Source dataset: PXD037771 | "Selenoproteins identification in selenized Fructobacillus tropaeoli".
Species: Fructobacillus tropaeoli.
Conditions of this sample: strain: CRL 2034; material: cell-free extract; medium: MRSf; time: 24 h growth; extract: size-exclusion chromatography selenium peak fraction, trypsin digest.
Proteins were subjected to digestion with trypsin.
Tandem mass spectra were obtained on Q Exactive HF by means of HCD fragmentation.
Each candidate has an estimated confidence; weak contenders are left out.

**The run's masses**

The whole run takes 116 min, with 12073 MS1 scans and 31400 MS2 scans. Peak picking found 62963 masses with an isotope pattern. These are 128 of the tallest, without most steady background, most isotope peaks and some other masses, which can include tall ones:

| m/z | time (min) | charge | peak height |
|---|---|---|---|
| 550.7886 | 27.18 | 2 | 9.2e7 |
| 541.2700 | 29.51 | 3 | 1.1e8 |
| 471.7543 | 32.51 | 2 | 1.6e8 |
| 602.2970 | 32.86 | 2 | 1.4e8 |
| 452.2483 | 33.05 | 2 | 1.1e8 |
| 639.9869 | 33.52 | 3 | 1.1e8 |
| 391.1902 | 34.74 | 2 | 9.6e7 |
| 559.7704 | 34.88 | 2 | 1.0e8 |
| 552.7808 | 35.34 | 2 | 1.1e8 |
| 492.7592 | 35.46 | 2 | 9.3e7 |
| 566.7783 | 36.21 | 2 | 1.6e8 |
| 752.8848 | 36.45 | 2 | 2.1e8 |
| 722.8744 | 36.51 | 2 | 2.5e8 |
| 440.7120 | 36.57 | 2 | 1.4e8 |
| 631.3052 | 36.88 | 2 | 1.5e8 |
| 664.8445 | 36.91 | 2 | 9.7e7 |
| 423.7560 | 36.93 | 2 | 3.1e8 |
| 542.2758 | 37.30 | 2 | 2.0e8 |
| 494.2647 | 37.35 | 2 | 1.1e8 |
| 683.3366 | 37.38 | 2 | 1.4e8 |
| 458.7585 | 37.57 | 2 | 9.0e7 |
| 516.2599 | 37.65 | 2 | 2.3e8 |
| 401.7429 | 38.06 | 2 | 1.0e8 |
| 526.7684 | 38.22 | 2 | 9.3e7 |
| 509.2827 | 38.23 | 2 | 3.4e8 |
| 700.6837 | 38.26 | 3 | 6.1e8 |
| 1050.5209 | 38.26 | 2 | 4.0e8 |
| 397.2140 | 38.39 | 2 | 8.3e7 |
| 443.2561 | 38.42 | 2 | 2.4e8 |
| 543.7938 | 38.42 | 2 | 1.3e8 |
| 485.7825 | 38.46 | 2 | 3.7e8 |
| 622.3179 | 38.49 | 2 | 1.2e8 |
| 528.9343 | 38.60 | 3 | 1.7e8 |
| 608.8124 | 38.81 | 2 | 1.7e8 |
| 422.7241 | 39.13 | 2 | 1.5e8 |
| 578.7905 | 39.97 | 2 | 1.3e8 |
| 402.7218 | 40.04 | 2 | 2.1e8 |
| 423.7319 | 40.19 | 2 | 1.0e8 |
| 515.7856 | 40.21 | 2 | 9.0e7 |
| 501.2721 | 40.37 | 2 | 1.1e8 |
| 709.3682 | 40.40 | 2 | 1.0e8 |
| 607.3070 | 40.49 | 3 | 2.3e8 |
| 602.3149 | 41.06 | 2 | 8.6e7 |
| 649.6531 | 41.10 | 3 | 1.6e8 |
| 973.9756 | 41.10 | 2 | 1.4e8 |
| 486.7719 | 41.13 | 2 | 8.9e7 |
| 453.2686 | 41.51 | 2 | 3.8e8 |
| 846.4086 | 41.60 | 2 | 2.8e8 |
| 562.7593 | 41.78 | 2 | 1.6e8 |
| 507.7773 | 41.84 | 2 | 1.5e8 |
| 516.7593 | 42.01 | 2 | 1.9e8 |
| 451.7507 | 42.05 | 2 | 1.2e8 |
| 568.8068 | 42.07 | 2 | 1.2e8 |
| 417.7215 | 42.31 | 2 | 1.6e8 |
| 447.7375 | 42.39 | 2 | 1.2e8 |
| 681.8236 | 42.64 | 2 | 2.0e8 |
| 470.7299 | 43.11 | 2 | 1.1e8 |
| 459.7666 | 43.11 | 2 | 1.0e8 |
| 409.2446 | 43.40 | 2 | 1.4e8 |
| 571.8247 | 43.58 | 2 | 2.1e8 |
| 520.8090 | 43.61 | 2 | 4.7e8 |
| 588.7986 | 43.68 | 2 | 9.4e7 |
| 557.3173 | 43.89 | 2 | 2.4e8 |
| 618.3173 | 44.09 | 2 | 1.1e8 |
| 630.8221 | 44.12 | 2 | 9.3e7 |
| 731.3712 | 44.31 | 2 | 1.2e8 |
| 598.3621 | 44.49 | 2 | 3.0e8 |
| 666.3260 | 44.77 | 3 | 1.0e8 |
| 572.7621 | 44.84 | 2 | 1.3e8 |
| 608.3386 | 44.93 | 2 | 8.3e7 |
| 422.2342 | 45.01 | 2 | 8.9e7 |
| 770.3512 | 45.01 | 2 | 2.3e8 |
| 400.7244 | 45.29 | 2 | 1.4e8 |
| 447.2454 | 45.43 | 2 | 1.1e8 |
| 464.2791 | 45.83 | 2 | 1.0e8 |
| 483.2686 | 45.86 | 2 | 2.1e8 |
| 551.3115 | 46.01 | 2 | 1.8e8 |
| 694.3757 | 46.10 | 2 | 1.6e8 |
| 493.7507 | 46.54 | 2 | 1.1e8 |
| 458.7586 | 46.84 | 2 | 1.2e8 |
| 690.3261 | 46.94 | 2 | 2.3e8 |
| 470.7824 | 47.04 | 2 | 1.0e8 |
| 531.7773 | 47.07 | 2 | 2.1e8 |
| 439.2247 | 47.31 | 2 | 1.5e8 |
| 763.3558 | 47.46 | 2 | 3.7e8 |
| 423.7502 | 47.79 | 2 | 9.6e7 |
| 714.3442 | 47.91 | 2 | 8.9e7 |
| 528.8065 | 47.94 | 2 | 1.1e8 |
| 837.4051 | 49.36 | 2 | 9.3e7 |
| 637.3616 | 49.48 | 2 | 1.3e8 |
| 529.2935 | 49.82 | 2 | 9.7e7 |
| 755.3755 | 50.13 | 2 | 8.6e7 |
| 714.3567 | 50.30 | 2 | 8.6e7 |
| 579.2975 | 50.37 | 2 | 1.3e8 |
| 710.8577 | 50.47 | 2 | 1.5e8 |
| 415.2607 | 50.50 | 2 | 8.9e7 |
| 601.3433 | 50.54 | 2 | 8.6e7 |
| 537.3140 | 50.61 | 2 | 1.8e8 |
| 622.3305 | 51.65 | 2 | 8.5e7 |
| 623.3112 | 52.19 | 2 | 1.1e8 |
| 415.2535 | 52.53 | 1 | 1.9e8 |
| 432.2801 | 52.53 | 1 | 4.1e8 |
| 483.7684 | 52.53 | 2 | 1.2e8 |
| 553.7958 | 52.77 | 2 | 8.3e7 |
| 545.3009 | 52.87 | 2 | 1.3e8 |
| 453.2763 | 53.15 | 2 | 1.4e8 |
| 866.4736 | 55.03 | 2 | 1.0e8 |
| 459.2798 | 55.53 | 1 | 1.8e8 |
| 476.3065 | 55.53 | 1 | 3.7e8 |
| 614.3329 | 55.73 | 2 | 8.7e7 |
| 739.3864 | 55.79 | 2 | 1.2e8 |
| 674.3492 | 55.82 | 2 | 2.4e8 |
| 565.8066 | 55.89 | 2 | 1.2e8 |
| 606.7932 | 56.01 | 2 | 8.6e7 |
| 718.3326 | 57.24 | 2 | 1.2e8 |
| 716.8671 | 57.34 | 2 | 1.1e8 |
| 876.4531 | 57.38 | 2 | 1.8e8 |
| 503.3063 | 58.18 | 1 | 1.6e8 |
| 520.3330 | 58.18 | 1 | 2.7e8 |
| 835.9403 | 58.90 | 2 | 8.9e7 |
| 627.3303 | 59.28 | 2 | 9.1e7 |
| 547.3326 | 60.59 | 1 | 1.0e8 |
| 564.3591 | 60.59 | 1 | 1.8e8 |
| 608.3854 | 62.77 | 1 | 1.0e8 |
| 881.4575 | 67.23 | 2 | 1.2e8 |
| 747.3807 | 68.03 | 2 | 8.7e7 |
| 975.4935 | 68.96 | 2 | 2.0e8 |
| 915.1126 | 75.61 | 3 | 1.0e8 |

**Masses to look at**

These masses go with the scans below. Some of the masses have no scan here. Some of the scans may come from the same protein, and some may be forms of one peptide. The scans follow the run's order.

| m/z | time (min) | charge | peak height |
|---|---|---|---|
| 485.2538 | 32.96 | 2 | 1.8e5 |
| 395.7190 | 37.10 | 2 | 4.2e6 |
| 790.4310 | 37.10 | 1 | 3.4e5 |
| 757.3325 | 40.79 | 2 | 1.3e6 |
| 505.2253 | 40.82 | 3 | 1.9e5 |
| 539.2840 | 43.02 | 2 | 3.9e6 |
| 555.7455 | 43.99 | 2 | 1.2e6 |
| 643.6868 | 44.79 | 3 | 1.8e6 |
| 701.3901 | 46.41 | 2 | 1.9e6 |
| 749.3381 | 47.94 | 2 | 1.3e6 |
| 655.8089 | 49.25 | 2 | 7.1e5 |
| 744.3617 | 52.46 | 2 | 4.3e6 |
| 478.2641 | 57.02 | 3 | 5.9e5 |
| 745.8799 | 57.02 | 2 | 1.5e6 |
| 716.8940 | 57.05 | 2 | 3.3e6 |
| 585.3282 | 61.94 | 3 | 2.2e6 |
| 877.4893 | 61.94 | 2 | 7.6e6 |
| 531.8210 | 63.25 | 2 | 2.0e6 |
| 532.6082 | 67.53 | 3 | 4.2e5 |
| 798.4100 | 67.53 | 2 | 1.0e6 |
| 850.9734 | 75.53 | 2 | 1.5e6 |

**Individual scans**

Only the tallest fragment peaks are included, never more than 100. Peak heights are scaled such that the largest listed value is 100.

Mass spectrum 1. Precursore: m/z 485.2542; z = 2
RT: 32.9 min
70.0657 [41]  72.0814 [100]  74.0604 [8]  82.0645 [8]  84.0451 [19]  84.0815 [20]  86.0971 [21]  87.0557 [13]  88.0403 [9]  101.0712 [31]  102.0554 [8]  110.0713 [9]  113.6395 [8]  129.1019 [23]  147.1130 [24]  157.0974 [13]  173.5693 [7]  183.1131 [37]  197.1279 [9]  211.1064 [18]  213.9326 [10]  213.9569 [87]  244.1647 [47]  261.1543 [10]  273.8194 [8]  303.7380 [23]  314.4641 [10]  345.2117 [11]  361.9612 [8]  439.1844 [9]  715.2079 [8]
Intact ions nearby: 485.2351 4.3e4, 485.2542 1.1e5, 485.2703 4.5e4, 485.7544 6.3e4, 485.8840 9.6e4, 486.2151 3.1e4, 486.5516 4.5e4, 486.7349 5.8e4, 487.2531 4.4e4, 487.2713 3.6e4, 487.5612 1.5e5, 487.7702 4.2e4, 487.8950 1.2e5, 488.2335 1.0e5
Putative peptide: (pyro)-QVQNTATPK, probability 0.55 / something unlisted, probability 0.45
Protein: Carbamoyl phosphate synthase small chain (pyrAA2, A0A3F3H7J4), if the peptide is right
Labelled peaks: 147.1130: y1, 244.1647: y2, 345.2117: y3, 211.1064: b2, 129.1019: y1-18, 84.0451: a1, 183.1131: a2, 70.0657: immonium P, 72.0814: immonium V, 74.0604: immonium T, 84.0815: immonium K-17, 87.0557: immonium N, 101.0712: immonium Q

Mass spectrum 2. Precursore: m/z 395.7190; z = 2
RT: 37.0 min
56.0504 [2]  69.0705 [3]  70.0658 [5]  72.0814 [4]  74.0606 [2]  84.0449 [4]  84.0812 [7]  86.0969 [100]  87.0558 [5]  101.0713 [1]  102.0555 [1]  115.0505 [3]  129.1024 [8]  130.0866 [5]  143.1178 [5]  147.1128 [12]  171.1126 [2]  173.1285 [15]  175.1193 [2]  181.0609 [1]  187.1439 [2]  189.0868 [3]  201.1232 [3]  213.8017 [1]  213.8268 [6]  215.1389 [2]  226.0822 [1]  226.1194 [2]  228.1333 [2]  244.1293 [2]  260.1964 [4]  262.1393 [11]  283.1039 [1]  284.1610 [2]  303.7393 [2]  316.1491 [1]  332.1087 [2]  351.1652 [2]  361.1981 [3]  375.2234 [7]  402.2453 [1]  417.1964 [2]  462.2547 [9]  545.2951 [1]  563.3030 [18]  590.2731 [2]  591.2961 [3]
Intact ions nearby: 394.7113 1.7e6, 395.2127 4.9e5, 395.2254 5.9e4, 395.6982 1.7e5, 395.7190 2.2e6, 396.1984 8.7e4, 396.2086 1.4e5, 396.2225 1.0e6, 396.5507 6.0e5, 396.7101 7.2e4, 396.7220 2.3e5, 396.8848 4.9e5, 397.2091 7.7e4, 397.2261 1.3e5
Putative peptide: GGITSLDK, probability 0.99
Protein: Periplasmic component/domain (HisJ) (FTRO_0080690, A0A3F3HB77)
Labelled peaks: 147.1128: y1, 262.1393: y2, 375.2234: y3, 462.2547: y4, 563.3030: y5, 115.0505: b2, 228.1333: b3, 129.1024: y1-18, 130.0866: y1-17, 244.1293: y2-18, 545.2951: y5-18, 87.0558: a2, 143.1178: internal-GI-28, 171.1126: internal-GI, 173.1285: internal-SL-28, 187.1439: internal-IT-28, 189.0868: internal-TS, 201.1232: internal-SL, 215.1389: internal-IT, 316.1491: internal-SLD, 417.1964: internal-TSLD, 74.0606: immonium T, 84.0812: immonium K-17, 86.0969: immonium L/I

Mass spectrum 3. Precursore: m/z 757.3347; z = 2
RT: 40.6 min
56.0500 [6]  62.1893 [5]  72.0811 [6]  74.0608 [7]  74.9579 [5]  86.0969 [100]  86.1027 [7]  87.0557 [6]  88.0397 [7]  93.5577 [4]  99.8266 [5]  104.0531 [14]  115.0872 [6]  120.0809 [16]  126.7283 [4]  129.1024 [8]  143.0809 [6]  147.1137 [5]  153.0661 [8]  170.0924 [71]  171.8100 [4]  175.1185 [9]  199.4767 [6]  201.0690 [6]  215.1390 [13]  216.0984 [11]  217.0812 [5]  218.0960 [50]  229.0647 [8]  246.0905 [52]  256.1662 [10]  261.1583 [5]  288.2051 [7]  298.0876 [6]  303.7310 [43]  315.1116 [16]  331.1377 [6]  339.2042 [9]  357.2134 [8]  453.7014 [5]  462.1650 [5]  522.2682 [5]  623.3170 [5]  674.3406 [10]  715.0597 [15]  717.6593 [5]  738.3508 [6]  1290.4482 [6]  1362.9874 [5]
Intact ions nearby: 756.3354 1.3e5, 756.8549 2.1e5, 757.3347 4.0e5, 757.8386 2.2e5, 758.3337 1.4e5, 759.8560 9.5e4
Putative peptide: NMSENTVDTSM(ox)LR, probability 0.99
Protein: Periplasmic component/domain (HisJ) (FTRO_0080690, A0A3F3HB77)
Labelled peaks: 175.1185: y1, 288.2051: y2, 522.2682: y4, 623.3170: y5, 738.3508: y6, 246.0905: b2, 462.1650: b4, 229.0647: b2-17, 315.1116: b3-18, 87.0557: a1, 218.0960: a2, 216.0984: internal-NT, 217.0812: internal-SE, 72.0811: immonium V, 74.0608: immonium T, 86.0969: immonium L/I, 88.0397: immonium D, 104.0531: immonium M

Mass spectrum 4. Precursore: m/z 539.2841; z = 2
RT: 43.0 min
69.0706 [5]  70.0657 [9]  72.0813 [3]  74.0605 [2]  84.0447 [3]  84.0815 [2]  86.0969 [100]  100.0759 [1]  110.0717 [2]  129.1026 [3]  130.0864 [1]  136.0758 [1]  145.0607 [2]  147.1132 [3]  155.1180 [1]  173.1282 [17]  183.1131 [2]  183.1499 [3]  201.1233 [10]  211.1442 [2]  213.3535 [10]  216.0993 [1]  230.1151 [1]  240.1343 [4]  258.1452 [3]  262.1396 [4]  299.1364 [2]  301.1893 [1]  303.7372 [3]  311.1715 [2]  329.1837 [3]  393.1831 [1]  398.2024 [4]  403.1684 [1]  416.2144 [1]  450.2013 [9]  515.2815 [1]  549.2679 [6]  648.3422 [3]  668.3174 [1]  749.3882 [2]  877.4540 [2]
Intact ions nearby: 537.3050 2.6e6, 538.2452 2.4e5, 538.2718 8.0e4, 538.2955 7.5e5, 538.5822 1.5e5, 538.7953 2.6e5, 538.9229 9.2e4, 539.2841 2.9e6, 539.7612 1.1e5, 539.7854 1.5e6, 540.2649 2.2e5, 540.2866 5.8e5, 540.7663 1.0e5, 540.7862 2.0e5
Putative peptide: ISGATVVGMDK, probability 0.99
Protein: Periplasmic component/domain (HisJ) (FTRO_0080690, A0A3F3HB77)
Labelled peaks: 147.1132: y1, 262.1396: y2, 393.1831: y3, 450.2013: y4, 549.2679: y5, 648.3422: y6, 749.3882: y7, 877.4540: y9, 201.1233: b2, 258.1452: b3, 329.1837: b4, 129.1026: y1-18, 130.0864: y1-17, 183.1131: b2-18, 240.1343: b3-18, 311.1715: b4-18, 173.1282: a2, 301.1893: a4, 145.0607: internal-SG, 216.0993: internal-SGA, 230.1151: internal-GAT, 403.1684: internal-VGMD, 72.0813: immonium V, 74.0605: immonium T, 84.0815: immonium K-17, 86.0969: immonium L/I

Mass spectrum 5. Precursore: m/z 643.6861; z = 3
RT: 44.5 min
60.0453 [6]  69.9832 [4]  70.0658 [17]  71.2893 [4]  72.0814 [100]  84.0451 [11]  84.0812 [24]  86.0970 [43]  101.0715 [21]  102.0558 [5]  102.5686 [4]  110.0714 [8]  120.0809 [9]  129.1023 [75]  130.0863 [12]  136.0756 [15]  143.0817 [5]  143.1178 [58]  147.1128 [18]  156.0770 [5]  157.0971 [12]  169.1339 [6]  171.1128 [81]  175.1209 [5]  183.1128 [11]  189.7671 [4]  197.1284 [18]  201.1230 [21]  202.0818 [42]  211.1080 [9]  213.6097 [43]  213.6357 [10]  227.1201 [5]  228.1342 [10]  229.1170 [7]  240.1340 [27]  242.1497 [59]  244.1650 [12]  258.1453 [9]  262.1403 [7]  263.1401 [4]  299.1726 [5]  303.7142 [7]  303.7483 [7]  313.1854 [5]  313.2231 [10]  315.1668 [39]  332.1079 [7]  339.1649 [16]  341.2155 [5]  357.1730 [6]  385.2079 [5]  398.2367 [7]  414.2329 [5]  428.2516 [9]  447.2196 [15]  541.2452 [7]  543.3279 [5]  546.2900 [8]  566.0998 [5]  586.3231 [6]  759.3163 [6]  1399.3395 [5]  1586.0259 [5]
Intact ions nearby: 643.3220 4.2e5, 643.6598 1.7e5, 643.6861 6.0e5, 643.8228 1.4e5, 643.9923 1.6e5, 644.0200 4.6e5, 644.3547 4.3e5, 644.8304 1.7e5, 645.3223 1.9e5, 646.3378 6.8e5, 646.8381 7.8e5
Putative peptide: VAAVGVEKPVAQAYVANDK, probability 0.90
Protein: Periplasmic component/domain (HisJ) (FTRO_0080690, A0A3F3HB77)
Labelled peaks: 147.1128: y1, 262.1403: y2, 447.2196: y4, 546.2900: y5, 171.1128: b2, 242.1497: b3, 341.2155: b4, 398.2367: b5, 129.1023: y1-18, 130.0863: y1-17, 143.1178: a2, 313.2231: a4, 228.1342: internal-AVG, 299.1726: internal-VAQ, 385.2079: internal-VGVE, 414.2329: internal-GVEK, 70.0658: immonium P, 72.0814: immonium V, 84.0451: immonium E-18, 84.0812: immonium K-17, 101.0715: immonium Q, 102.0558: immonium E, 136.0756: immonium Y

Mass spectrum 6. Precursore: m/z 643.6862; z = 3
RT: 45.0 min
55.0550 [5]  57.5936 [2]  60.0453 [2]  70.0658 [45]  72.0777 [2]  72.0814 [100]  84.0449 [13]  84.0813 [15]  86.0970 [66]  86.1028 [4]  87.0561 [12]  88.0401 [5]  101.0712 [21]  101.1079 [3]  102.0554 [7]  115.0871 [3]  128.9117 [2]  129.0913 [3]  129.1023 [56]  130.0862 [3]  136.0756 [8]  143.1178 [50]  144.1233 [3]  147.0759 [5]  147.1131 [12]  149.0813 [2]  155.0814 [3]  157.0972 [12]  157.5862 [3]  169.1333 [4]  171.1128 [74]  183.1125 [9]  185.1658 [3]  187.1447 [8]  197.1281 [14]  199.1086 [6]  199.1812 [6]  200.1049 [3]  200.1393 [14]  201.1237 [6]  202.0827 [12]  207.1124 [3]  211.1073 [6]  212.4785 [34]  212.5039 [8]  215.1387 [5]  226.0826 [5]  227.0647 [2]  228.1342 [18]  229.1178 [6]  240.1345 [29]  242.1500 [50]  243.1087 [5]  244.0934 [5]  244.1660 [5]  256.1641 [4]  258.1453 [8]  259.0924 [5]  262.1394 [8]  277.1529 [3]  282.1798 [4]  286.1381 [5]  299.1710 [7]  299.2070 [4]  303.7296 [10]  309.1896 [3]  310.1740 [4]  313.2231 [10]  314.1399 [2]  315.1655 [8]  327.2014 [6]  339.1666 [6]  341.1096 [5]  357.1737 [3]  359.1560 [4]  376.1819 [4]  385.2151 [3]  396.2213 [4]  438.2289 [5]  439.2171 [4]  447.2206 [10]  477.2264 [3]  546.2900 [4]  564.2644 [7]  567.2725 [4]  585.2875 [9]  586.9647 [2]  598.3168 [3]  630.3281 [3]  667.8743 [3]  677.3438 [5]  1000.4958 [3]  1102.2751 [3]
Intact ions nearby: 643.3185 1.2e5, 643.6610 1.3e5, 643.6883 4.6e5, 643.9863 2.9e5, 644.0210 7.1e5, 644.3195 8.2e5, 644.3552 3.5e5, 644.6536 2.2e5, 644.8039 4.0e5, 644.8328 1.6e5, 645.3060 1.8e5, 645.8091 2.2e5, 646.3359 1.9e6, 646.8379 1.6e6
The same precursor as scan 5 and at about the same time. Shared peaks include that scan's b2, b3, y1, y2, y4 and y5.
Putative peptide: VAAVGVEKPVAQAYVANDK, probability 0.90
Protein: Periplasmic component/domain (HisJ) (FTRO_0080690, A0A3F3HB77)
Labelled peaks: 147.1131: y1, 262.1394: y2, 376.1819: y3, 447.2206: y4, 546.2900: y5, 171.1128: b2, 242.1500: b3, 129.1023: y1-18, 130.0862: y1-17, 359.1560: y3-17, 143.1178: a2, 256.1641: internal-VGV, 286.1381: internal-GVE, 299.1710: internal-VAQ, 396.2213: internal-PVAQ, 630.3281: internal-PVAQAY, 70.0658: immonium P, 72.0814: immonium V, 84.0449: immonium E-18, 84.0813: immonium K-17, 87.0561: immonium N, 88.0401: immonium D, 101.0712: immonium Q, 101.1079: immonium K, 102.0554: immonium E, 136.0756: immonium Y, 144.1233: a2 M+1
Probable co-eluting peptide: QVVEEINQDPTLSSQDK/3 at m/z 643.99, with 228.1342: b2, 327.2014: b3, 564.2644: y5, 585.2875: b5, 677.3438: y6

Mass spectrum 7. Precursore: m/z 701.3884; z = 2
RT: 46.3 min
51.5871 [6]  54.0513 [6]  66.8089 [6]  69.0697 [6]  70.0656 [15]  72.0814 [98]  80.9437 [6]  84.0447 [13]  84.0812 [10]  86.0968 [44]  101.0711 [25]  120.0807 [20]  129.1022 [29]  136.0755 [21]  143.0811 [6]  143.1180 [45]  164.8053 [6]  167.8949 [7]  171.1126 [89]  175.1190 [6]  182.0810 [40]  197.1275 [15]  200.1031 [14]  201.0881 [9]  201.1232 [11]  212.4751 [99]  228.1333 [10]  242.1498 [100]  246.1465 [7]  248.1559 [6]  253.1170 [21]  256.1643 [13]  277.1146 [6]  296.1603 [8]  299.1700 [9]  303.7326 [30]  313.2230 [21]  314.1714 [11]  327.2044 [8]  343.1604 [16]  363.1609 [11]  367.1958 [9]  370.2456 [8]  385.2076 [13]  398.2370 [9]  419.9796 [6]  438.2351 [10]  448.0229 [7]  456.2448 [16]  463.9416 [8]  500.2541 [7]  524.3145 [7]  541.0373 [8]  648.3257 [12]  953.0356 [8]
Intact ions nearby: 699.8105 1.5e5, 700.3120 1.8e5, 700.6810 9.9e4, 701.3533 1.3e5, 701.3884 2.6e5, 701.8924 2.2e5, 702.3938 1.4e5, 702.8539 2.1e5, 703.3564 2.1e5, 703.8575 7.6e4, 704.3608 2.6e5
Against scan 5, this peptide measures about 527.27 Da lighter. Shared peaks include that scan's b2, b3 and b5.
Putative peptide: VAAVGVEKPVAQAY, probability 0.50 / something unlisted, probability 0.50
Protein: Periplasmic component/domain (HisJ) (FTRO_0080690, A0A3F3HB77), if the peptide is right
Labelled peaks: 182.0810: y1, 253.1170: y2, 648.3257: y6, 171.1126: b2, 242.1498: b3, 398.2370: b5, 143.1180: a2, 370.2456: a5, 143.0811: internal-AA, 197.1275: internal-PV, 200.1031: internal-AQ, 228.1333: internal-AVG, 256.1643: internal-VGV, 299.1700: internal-VAQ, 327.2044: internal-AVGV, 385.2076: internal-VGVE, 70.0656: immonium P, 72.0814: immonium V, 84.0447: immonium E-18, 84.0812: immonium K-17, 101.0711: immonium Q, 136.0755: immonium Y

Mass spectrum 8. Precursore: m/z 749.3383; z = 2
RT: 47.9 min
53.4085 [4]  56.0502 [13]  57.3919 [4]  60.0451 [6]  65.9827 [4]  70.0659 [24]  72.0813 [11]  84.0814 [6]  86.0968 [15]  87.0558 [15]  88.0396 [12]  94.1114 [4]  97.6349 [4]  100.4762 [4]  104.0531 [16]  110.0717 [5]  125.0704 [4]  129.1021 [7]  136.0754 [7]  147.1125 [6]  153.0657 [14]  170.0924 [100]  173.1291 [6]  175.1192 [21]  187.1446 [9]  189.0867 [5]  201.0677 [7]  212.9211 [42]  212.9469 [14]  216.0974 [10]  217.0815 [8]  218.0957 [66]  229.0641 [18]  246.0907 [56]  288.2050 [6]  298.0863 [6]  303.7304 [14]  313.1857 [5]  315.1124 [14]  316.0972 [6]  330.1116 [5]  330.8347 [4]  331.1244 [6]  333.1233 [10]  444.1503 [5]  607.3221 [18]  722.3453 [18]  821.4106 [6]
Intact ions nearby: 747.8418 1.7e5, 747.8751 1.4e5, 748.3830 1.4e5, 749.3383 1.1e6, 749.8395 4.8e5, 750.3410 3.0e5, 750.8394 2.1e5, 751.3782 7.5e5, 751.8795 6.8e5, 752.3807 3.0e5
Relative to scan 3, the neutral mass is about 15.99 Da lighter. The peaks in common include that scan's b2, y1 and y2. Moved by the same mass: scan 3's y5 to 607.3221, y6 to 722.3453.
Putative peptide: NMSENTVDTSMLR, probability 0.99
Protein: Periplasmic component/domain (HisJ) (FTRO_0080690, A0A3F3HB77)
Labelled peaks: 175.1192: y1, 288.2050: y2, 607.3221: y5, 722.3453: y6, 821.4106: y7, 246.0907: b2, 333.1233: b3, 229.0641: b2-17, 315.1124: b3-18, 316.0972: b3-17, 444.1503: b4-18, 87.0558: a1, 218.0957: a2, 189.0867: internal-TS, 216.0974: internal-NT, 217.0815: internal-SE, 331.1244: internal-SEN, 60.0451: immonium S, 72.0813: immonium V, 86.0968: immonium L/I, 88.0396: immonium D, 104.0531: immonium M

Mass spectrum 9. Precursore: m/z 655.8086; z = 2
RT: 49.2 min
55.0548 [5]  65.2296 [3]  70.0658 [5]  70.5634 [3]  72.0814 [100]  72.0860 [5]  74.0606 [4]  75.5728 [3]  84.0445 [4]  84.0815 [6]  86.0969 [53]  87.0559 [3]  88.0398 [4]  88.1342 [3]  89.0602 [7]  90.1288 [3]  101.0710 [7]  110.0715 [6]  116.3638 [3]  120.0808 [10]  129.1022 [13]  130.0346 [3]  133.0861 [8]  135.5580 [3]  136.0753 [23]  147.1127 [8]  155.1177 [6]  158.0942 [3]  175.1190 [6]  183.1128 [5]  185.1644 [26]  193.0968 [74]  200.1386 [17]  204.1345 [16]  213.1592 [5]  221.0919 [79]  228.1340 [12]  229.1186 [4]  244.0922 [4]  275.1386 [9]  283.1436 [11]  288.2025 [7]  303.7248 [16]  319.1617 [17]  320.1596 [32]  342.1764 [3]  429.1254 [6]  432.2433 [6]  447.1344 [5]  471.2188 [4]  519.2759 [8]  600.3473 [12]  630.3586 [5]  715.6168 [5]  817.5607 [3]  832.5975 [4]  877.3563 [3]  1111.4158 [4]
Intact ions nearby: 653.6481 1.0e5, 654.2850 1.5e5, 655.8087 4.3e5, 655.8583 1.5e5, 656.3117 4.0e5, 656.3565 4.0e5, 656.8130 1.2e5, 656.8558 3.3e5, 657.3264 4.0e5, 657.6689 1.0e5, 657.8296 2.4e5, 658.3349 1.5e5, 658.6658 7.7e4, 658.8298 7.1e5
Putative peptide: GYVIDEDSLDGK, probability 0.99
Protein: Carbamoyl phosphate synthase small chain (pyrAA2, A0A3F3H7J4)
Labelled peaks: 147.1127: y1, 204.1345: y2, 319.1617: y3, 432.2433: y4, 519.2759: y5, 221.0919: b2, 320.1596: b3, 129.1022: y1-18, 193.0968: a2, 185.1644: internal-VI-28, 213.1592: internal-VI, 229.1186: internal-ID, 447.1344: internal-DEDS, 72.0814: immonium V, 84.0445: immonium E-18, 84.0815: immonium K-17, 86.0969: immonium L/I, 88.0398: immonium D, 136.0753: immonium Y

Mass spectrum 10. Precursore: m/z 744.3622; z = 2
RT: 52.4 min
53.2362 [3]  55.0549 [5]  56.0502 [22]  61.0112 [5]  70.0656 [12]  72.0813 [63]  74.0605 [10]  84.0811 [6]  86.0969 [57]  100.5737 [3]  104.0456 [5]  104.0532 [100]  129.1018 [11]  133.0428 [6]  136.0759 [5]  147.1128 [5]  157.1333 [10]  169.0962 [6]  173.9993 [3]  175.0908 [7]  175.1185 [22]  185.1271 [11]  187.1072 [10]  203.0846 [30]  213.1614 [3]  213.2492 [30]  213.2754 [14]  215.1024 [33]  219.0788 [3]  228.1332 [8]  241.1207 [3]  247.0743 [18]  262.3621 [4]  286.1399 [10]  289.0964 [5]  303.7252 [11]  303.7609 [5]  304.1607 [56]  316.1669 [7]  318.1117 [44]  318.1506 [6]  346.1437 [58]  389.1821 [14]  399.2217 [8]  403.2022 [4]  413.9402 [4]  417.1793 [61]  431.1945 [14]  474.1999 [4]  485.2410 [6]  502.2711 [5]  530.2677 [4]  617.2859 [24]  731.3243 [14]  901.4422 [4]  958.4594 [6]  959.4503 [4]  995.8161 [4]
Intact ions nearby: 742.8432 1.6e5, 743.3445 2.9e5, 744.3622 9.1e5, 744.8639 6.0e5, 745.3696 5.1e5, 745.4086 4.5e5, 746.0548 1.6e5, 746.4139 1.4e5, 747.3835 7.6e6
Putative peptide: VDMAIGGINPTDER, probability 0.99
Protein: Periplasmic component/domain (HisJ) (FTRO_0080690, A0A3F3HB77)
Labelled peaks: 175.1185: y1, 304.1607: y2, 617.2859: y5, 731.3243: y6, 901.4422: y8, 958.4594: y9, 215.1024: b2, 346.1437: b3, 417.1793: b4, 530.2677: b5, 187.1072: a2, 318.1506: a3, 389.1821: a4, 502.2711: a5, 157.1333: internal-AI-28, 175.0908: internal-MA-28, 185.1271: internal-AI, 203.0846: internal-MA, 219.0788: internal-DM-28, 228.1332: internal-IN, 247.0743: internal-DM, 316.1669: internal-MAI, 318.1117: internal-DMA, 431.1945: internal-DMAI, 70.0656: immonium P, 72.0813: immonium V, 74.0605: immonium T, 86.0969: immonium L/I, 104.0532: immonium M

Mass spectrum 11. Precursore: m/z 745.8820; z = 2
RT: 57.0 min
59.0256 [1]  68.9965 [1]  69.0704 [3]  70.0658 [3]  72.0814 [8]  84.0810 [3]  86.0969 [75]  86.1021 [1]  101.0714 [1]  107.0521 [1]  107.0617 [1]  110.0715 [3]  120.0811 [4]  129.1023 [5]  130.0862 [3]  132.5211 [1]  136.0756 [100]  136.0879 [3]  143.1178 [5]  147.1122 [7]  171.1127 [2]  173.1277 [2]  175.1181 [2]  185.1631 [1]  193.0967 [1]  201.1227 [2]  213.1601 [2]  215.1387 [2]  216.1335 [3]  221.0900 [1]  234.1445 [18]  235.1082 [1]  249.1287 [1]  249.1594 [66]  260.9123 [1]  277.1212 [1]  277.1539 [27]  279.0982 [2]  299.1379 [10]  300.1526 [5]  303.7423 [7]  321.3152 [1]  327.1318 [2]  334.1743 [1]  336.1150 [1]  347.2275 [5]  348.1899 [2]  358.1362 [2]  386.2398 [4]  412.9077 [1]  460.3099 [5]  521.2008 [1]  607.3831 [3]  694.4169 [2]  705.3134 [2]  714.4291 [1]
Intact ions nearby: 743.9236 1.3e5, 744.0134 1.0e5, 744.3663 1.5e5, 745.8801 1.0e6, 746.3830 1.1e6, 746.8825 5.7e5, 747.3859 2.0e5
Putative peptide: IYYN(deam)GGQSFLISK, probability 0.85 / IYYNGGQ(deam)SFLISK, probability 0.05
Protein: Periplasmic component/domain (HisJ) (FTRO_0080690, A0A3F3HB77)
Labelled peaks, assuming the first: 147.1122: y1, 234.1445: y2, 347.2275: y3, 460.3099: y4, 607.3831: y5, 694.4169: y6, 277.1539: b2, 129.1023: y1-18, 130.0862: y1-17, 216.1335: y2-18, 249.1594: a2, 173.1277: internal-IS-28, 201.1227: internal-IS, 235.1082: internal-SF, 279.0982: internal-YN(deam), 299.1379: internal-YY-28, 327.1318: internal-YY, 348.1899: internal-SFL, 358.1362: internal-N(deam)GGQ, 84.0810: immonium K-17, 86.0969: immonium L/I, 101.0714: immonium Q, 120.0811: immonium F, 136.0756: immonium Y

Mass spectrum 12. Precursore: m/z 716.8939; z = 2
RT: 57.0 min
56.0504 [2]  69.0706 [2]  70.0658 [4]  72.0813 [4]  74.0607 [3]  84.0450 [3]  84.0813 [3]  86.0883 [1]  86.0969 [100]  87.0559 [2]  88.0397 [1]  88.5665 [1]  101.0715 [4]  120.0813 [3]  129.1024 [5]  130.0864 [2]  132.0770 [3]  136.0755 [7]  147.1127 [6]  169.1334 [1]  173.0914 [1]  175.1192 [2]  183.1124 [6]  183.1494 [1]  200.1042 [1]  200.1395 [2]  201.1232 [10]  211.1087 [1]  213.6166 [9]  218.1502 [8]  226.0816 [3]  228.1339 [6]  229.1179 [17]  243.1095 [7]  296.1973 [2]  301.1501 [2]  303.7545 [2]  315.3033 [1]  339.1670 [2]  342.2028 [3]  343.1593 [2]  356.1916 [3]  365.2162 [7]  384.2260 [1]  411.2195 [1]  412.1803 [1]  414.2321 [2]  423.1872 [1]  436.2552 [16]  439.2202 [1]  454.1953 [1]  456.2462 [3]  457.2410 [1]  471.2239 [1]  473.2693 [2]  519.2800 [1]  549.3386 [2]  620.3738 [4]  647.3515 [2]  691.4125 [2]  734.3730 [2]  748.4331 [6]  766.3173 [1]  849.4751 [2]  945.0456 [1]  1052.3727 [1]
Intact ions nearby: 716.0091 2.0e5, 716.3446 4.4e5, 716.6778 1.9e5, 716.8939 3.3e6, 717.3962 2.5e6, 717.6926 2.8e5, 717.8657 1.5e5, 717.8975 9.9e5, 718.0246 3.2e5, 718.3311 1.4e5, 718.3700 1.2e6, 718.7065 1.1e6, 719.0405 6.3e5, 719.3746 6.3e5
Putative peptide: LDINQTGAAIAFAK, probability 0.99
Protein: Periplasmic component/domain (HisJ) (FTRO_0080690, A0A3F3HB77)
Labelled peaks: 147.1127: y1, 218.1502: y2, 365.2162: y3, 436.2552: y4, 549.3386: y5, 620.3738: y6, 691.4125: y7, 748.4331: y8, 849.4751: y9, 229.1179: b2, 342.2028: b3, 456.2462: b4, 129.1024: y1-18, 130.0864: y1-17, 200.1395: y2-18, 211.1087: b2-18, 439.2202: b4-17, 201.1232: a2, 200.1042: internal-GAA, 228.1339: internal-IN, 243.1095: internal-NQ, 301.1501: internal-TGAA, 343.1593: internal-DIN, 356.1916: internal-INQ, 457.2410: internal-INQT, 74.0607: immonium T, 84.0450: immonium Q-17, 84.0813: immonium K-17, 86.0969: immonium L/I, 87.0559: immonium N, 88.0397: immonium D, 101.0715: immonium Q, 120.0813: immonium F

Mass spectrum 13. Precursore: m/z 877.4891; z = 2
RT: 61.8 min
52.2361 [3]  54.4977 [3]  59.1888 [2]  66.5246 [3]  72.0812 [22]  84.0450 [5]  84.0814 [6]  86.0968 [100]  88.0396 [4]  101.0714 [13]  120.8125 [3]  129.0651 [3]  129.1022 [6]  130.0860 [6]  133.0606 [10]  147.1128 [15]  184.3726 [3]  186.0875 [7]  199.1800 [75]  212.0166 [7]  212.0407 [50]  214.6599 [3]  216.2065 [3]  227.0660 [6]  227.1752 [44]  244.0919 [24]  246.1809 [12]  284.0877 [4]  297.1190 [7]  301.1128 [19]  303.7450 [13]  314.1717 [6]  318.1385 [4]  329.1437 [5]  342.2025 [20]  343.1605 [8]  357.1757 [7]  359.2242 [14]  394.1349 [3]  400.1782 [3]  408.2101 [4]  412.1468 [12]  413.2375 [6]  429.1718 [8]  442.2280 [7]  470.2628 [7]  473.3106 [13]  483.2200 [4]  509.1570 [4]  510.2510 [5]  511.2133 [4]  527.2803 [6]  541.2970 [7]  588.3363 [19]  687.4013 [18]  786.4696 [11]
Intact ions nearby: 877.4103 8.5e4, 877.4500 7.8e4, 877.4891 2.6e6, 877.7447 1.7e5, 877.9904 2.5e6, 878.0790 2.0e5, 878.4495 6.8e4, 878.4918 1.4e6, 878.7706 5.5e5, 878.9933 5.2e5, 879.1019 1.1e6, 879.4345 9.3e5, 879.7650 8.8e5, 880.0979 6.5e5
Putative peptide: LLDQGQDVVVVDNLVK, probability 0.99
Protein: UDP-glucose 4-epimerase (FTRO_0070890, A0A3F3H110)
Labelled peaks: 147.1128: y1, 246.1809: y2, 473.3106: y4, 588.3363: y5, 687.4013: y6, 786.4696: y7, 227.1752: b2, 342.2025: b3, 470.2628: b4, 527.2803: b5, 129.1022: y1-18, 130.0860: y1-17, 510.2510: b5-17, 199.1800: a2, 186.0875: internal-QG, 244.0919: internal-DQ, 301.1128: internal-DQG, 314.1717: internal-DVV, 329.1437: internal-VDN, 343.1605: internal-QDV, 357.1757: internal-LDQ, 413.2375: internal-DVVV, 429.1718: internal-DQGQ, 442.2280: internal-QDVV, 72.0812: immonium V, 84.0450: immonium Q-17, 84.0814: immonium K-17, 86.0968: immonium L/I, 88.0396: immonium D, 101.0714: immonium Q

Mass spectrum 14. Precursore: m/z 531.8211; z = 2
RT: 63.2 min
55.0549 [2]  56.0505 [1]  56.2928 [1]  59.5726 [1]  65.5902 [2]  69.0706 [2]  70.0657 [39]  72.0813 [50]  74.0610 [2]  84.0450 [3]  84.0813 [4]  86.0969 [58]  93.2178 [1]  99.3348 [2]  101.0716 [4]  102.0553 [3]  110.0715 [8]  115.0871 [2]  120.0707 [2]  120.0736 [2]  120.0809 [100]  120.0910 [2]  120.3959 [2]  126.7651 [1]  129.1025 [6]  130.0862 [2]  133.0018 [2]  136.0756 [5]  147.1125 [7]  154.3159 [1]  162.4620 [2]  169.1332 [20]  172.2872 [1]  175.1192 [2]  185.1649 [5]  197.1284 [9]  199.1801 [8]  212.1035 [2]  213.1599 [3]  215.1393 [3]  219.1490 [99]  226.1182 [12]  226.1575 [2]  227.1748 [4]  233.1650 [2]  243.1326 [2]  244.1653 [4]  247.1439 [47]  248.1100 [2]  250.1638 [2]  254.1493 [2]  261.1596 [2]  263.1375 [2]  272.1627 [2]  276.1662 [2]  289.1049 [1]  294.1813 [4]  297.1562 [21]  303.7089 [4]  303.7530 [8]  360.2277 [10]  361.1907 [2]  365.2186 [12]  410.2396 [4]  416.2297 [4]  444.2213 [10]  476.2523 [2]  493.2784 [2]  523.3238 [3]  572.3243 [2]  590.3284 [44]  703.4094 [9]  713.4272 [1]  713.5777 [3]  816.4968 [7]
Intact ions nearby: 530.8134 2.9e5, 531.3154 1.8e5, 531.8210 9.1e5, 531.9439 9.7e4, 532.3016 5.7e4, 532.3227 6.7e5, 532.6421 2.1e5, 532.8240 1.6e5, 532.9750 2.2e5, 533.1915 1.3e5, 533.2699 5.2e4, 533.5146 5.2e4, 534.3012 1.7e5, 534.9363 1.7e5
Putative peptide: FVILPQAFK, probability 0.99
Protein: Periplasmic component/domain (HisJ) (FTRO_0080690, A0A3F3HB77)
Labelled peaks: 147.1125: y1, 294.1813: y2, 365.2186: y3, 493.2784: y4, 590.3284: y5, 703.4094: y6, 816.4968: y7, 247.1439: b2, 360.2277: b3, 129.1025: y1-18, 130.0862: y1-17, 476.2523: y4-17, 219.1490: a2, 185.1649: internal-VI-28, 199.1801: internal-IL-28, 213.1599: internal-VI, 226.1182: internal-PQ, 227.1748: internal-IL, 297.1562: internal-PQA, 410.2396: internal-LPQA, 444.2213: internal-PQAF, 70.0657: immonium P, 72.0813: immonium V, 84.0450: immonium Q-17, 84.0813: immonium K-17, 86.0969: immonium L/I, 101.0716: immonium Q, 120.0809: immonium F

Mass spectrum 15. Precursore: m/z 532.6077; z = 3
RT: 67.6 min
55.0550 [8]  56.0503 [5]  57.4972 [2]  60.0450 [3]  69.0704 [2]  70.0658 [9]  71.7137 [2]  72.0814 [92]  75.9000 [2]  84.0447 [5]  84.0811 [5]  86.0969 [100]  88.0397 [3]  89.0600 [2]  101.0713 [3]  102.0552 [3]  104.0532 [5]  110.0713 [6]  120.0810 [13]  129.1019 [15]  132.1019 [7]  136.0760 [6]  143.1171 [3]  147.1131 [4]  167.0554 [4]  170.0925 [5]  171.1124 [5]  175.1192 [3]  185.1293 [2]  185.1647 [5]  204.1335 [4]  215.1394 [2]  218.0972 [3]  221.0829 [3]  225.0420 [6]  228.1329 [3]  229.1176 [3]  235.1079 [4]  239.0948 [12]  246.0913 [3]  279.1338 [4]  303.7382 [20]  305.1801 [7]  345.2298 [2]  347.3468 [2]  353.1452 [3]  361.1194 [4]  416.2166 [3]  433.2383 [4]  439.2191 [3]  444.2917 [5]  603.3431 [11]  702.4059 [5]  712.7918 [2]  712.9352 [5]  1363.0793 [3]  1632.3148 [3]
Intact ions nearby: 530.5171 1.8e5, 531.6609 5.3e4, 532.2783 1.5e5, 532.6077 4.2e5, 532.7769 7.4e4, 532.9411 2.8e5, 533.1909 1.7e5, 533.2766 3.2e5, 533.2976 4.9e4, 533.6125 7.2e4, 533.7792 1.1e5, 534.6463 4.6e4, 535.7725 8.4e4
Putative peptide: NMDFSSVLVAVQTGK, probability 0.99
Protein: Periplasmic component/domain (HisJ) (FTRO_0080690, A0A3F3HB77)
Labelled peaks: 147.1131: y1, 204.1335: y2, 305.1801: y3, 433.2383: y4, 603.3431: y6, 702.4059: y7, 246.0913: b2, 361.1194: b3, 129.1019: y1-18, 416.2166: y4-17, 218.0972: a2, 143.1171: internal-VA-28, 171.1124: internal-VA, 228.1329: internal-VQ, 235.1079: internal-FS, 60.0450: immonium S, 72.0814: immonium V, 84.0447: immonium Q-17, 84.0811: immonium K-17, 86.0969: immonium L/I, 88.0397: immonium D, 101.0713: immonium Q, 104.0532: immonium M, 120.0810: immonium F

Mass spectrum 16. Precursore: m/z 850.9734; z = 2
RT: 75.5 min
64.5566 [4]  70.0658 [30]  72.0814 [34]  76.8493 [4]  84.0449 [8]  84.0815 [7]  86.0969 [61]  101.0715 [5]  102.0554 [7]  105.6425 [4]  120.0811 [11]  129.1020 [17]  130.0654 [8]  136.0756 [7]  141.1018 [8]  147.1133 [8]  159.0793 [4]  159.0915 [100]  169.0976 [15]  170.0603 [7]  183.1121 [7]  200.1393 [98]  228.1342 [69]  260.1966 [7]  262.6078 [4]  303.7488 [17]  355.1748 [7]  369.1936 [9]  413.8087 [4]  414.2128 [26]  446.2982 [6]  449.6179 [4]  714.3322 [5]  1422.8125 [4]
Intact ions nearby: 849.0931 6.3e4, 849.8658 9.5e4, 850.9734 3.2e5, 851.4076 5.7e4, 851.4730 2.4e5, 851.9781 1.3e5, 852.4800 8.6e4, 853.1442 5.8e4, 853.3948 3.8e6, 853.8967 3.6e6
Putative peptide: NIWPALGNEFISVIK, probability 0.90
Protein: Periplasmic component/domain (HisJ) (FTRO_0080690, A0A3F3HB77)
Labelled peaks: 147.1133: y1, 260.1966: y2, 446.2982: y4, 228.1342: b2, 414.2128: b3, 129.1020: y1-18, 200.1393: a2, 141.1018: internal-PA-28, 169.0976: internal-PA, 355.1748: internal-WPA, 70.0658: immonium P, 72.0814: immonium V, 84.0449: immonium E-18, 84.0815: immonium K-17, 86.0969: immonium L/I, 102.0554: immonium E, 120.0811: immonium F, 159.0915: immonium W

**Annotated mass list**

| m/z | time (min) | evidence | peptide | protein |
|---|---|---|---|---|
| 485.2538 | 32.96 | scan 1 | (pyro)-QVQNTATPK (uncertain) | pyrAA2, if the peptide is right |
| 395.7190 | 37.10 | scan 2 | GGITSLDK | Periplasmic component/domain (HisJ) (A0A3F3HB77) |
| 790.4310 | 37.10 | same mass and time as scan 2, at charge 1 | GGITSLDK | Periplasmic component/domain (HisJ) (A0A3F3HB77) |
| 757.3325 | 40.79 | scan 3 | NMSENTVDTSM(ox)LR | Periplasmic component/domain (HisJ) (A0A3F3HB77) |
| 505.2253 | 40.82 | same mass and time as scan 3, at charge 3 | NMSENTVDTSM(ox)LR | Periplasmic component/domain (HisJ) (A0A3F3HB77) |
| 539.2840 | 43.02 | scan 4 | ISGATVVGMDK | Periplasmic component/domain (HisJ) (A0A3F3HB77) |
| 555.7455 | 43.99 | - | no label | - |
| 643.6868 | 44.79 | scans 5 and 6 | VAAVGVEKPVAQAYVANDK | Periplasmic component/domain (HisJ) (A0A3F3HB77) |
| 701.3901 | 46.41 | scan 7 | VAAVGVEKPVAQAY (uncertain) | Periplasmic component/domain (HisJ) (A0A3F3HB77), if the peptide is right |
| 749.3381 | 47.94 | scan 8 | NMSENTVDTSMLR | Periplasmic component/domain (HisJ) (A0A3F3HB77) |
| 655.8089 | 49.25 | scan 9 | GYVIDEDSLDGK | pyrAA2 |
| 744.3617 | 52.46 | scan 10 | VDMAIGGINPTDER | Periplasmic component/domain (HisJ) (A0A3F3HB77) |
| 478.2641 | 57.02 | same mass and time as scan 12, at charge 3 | LDINQTGAAIAFAK | Periplasmic component/domain (HisJ) (A0A3F3HB77) |
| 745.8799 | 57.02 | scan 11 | IYYN(deam)GGQSFLISK | Periplasmic component/domain (HisJ) (A0A3F3HB77) |
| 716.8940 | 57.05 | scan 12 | LDINQTGAAIAFAK | Periplasmic component/domain (HisJ) (A0A3F3HB77) |
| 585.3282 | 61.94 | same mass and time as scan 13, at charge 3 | LLDQGQDVVVVDNLVK | UDP-glucose 4-epimerase (A0A3F3H110) |
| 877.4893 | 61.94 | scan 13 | LLDQGQDVVVVDNLVK | UDP-glucose 4-epimerase (A0A3F3H110) |
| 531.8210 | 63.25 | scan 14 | FVILPQAFK | Periplasmic component/domain (HisJ) (A0A3F3HB77) |
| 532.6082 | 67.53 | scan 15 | NMDFSSVLVAVQTGK | Periplasmic component/domain (HisJ) (A0A3F3HB77) |
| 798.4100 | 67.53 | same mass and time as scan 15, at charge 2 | NMDFSSVLVAVQTGK | Periplasmic component/domain (HisJ) (A0A3F3HB77) |
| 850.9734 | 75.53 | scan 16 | NIWPALGNEFISVIK | Periplasmic component/domain (HisJ) (A0A3F3HB77) |

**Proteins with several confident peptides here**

- Scans 2, 3, 4, 5, 6, 8, 10, 11, 12, 14, 15 and 16: 10 peptides of Periplasmic component/domain (HisJ) (FTRO_0080690, A0A3F3HB77). These scans cover residues 90-118, 127-139, 172-182, 195-213, 224-237, 269-281, 379-386 and 405-428 of its 487 residues. Scan 7 may belong here too.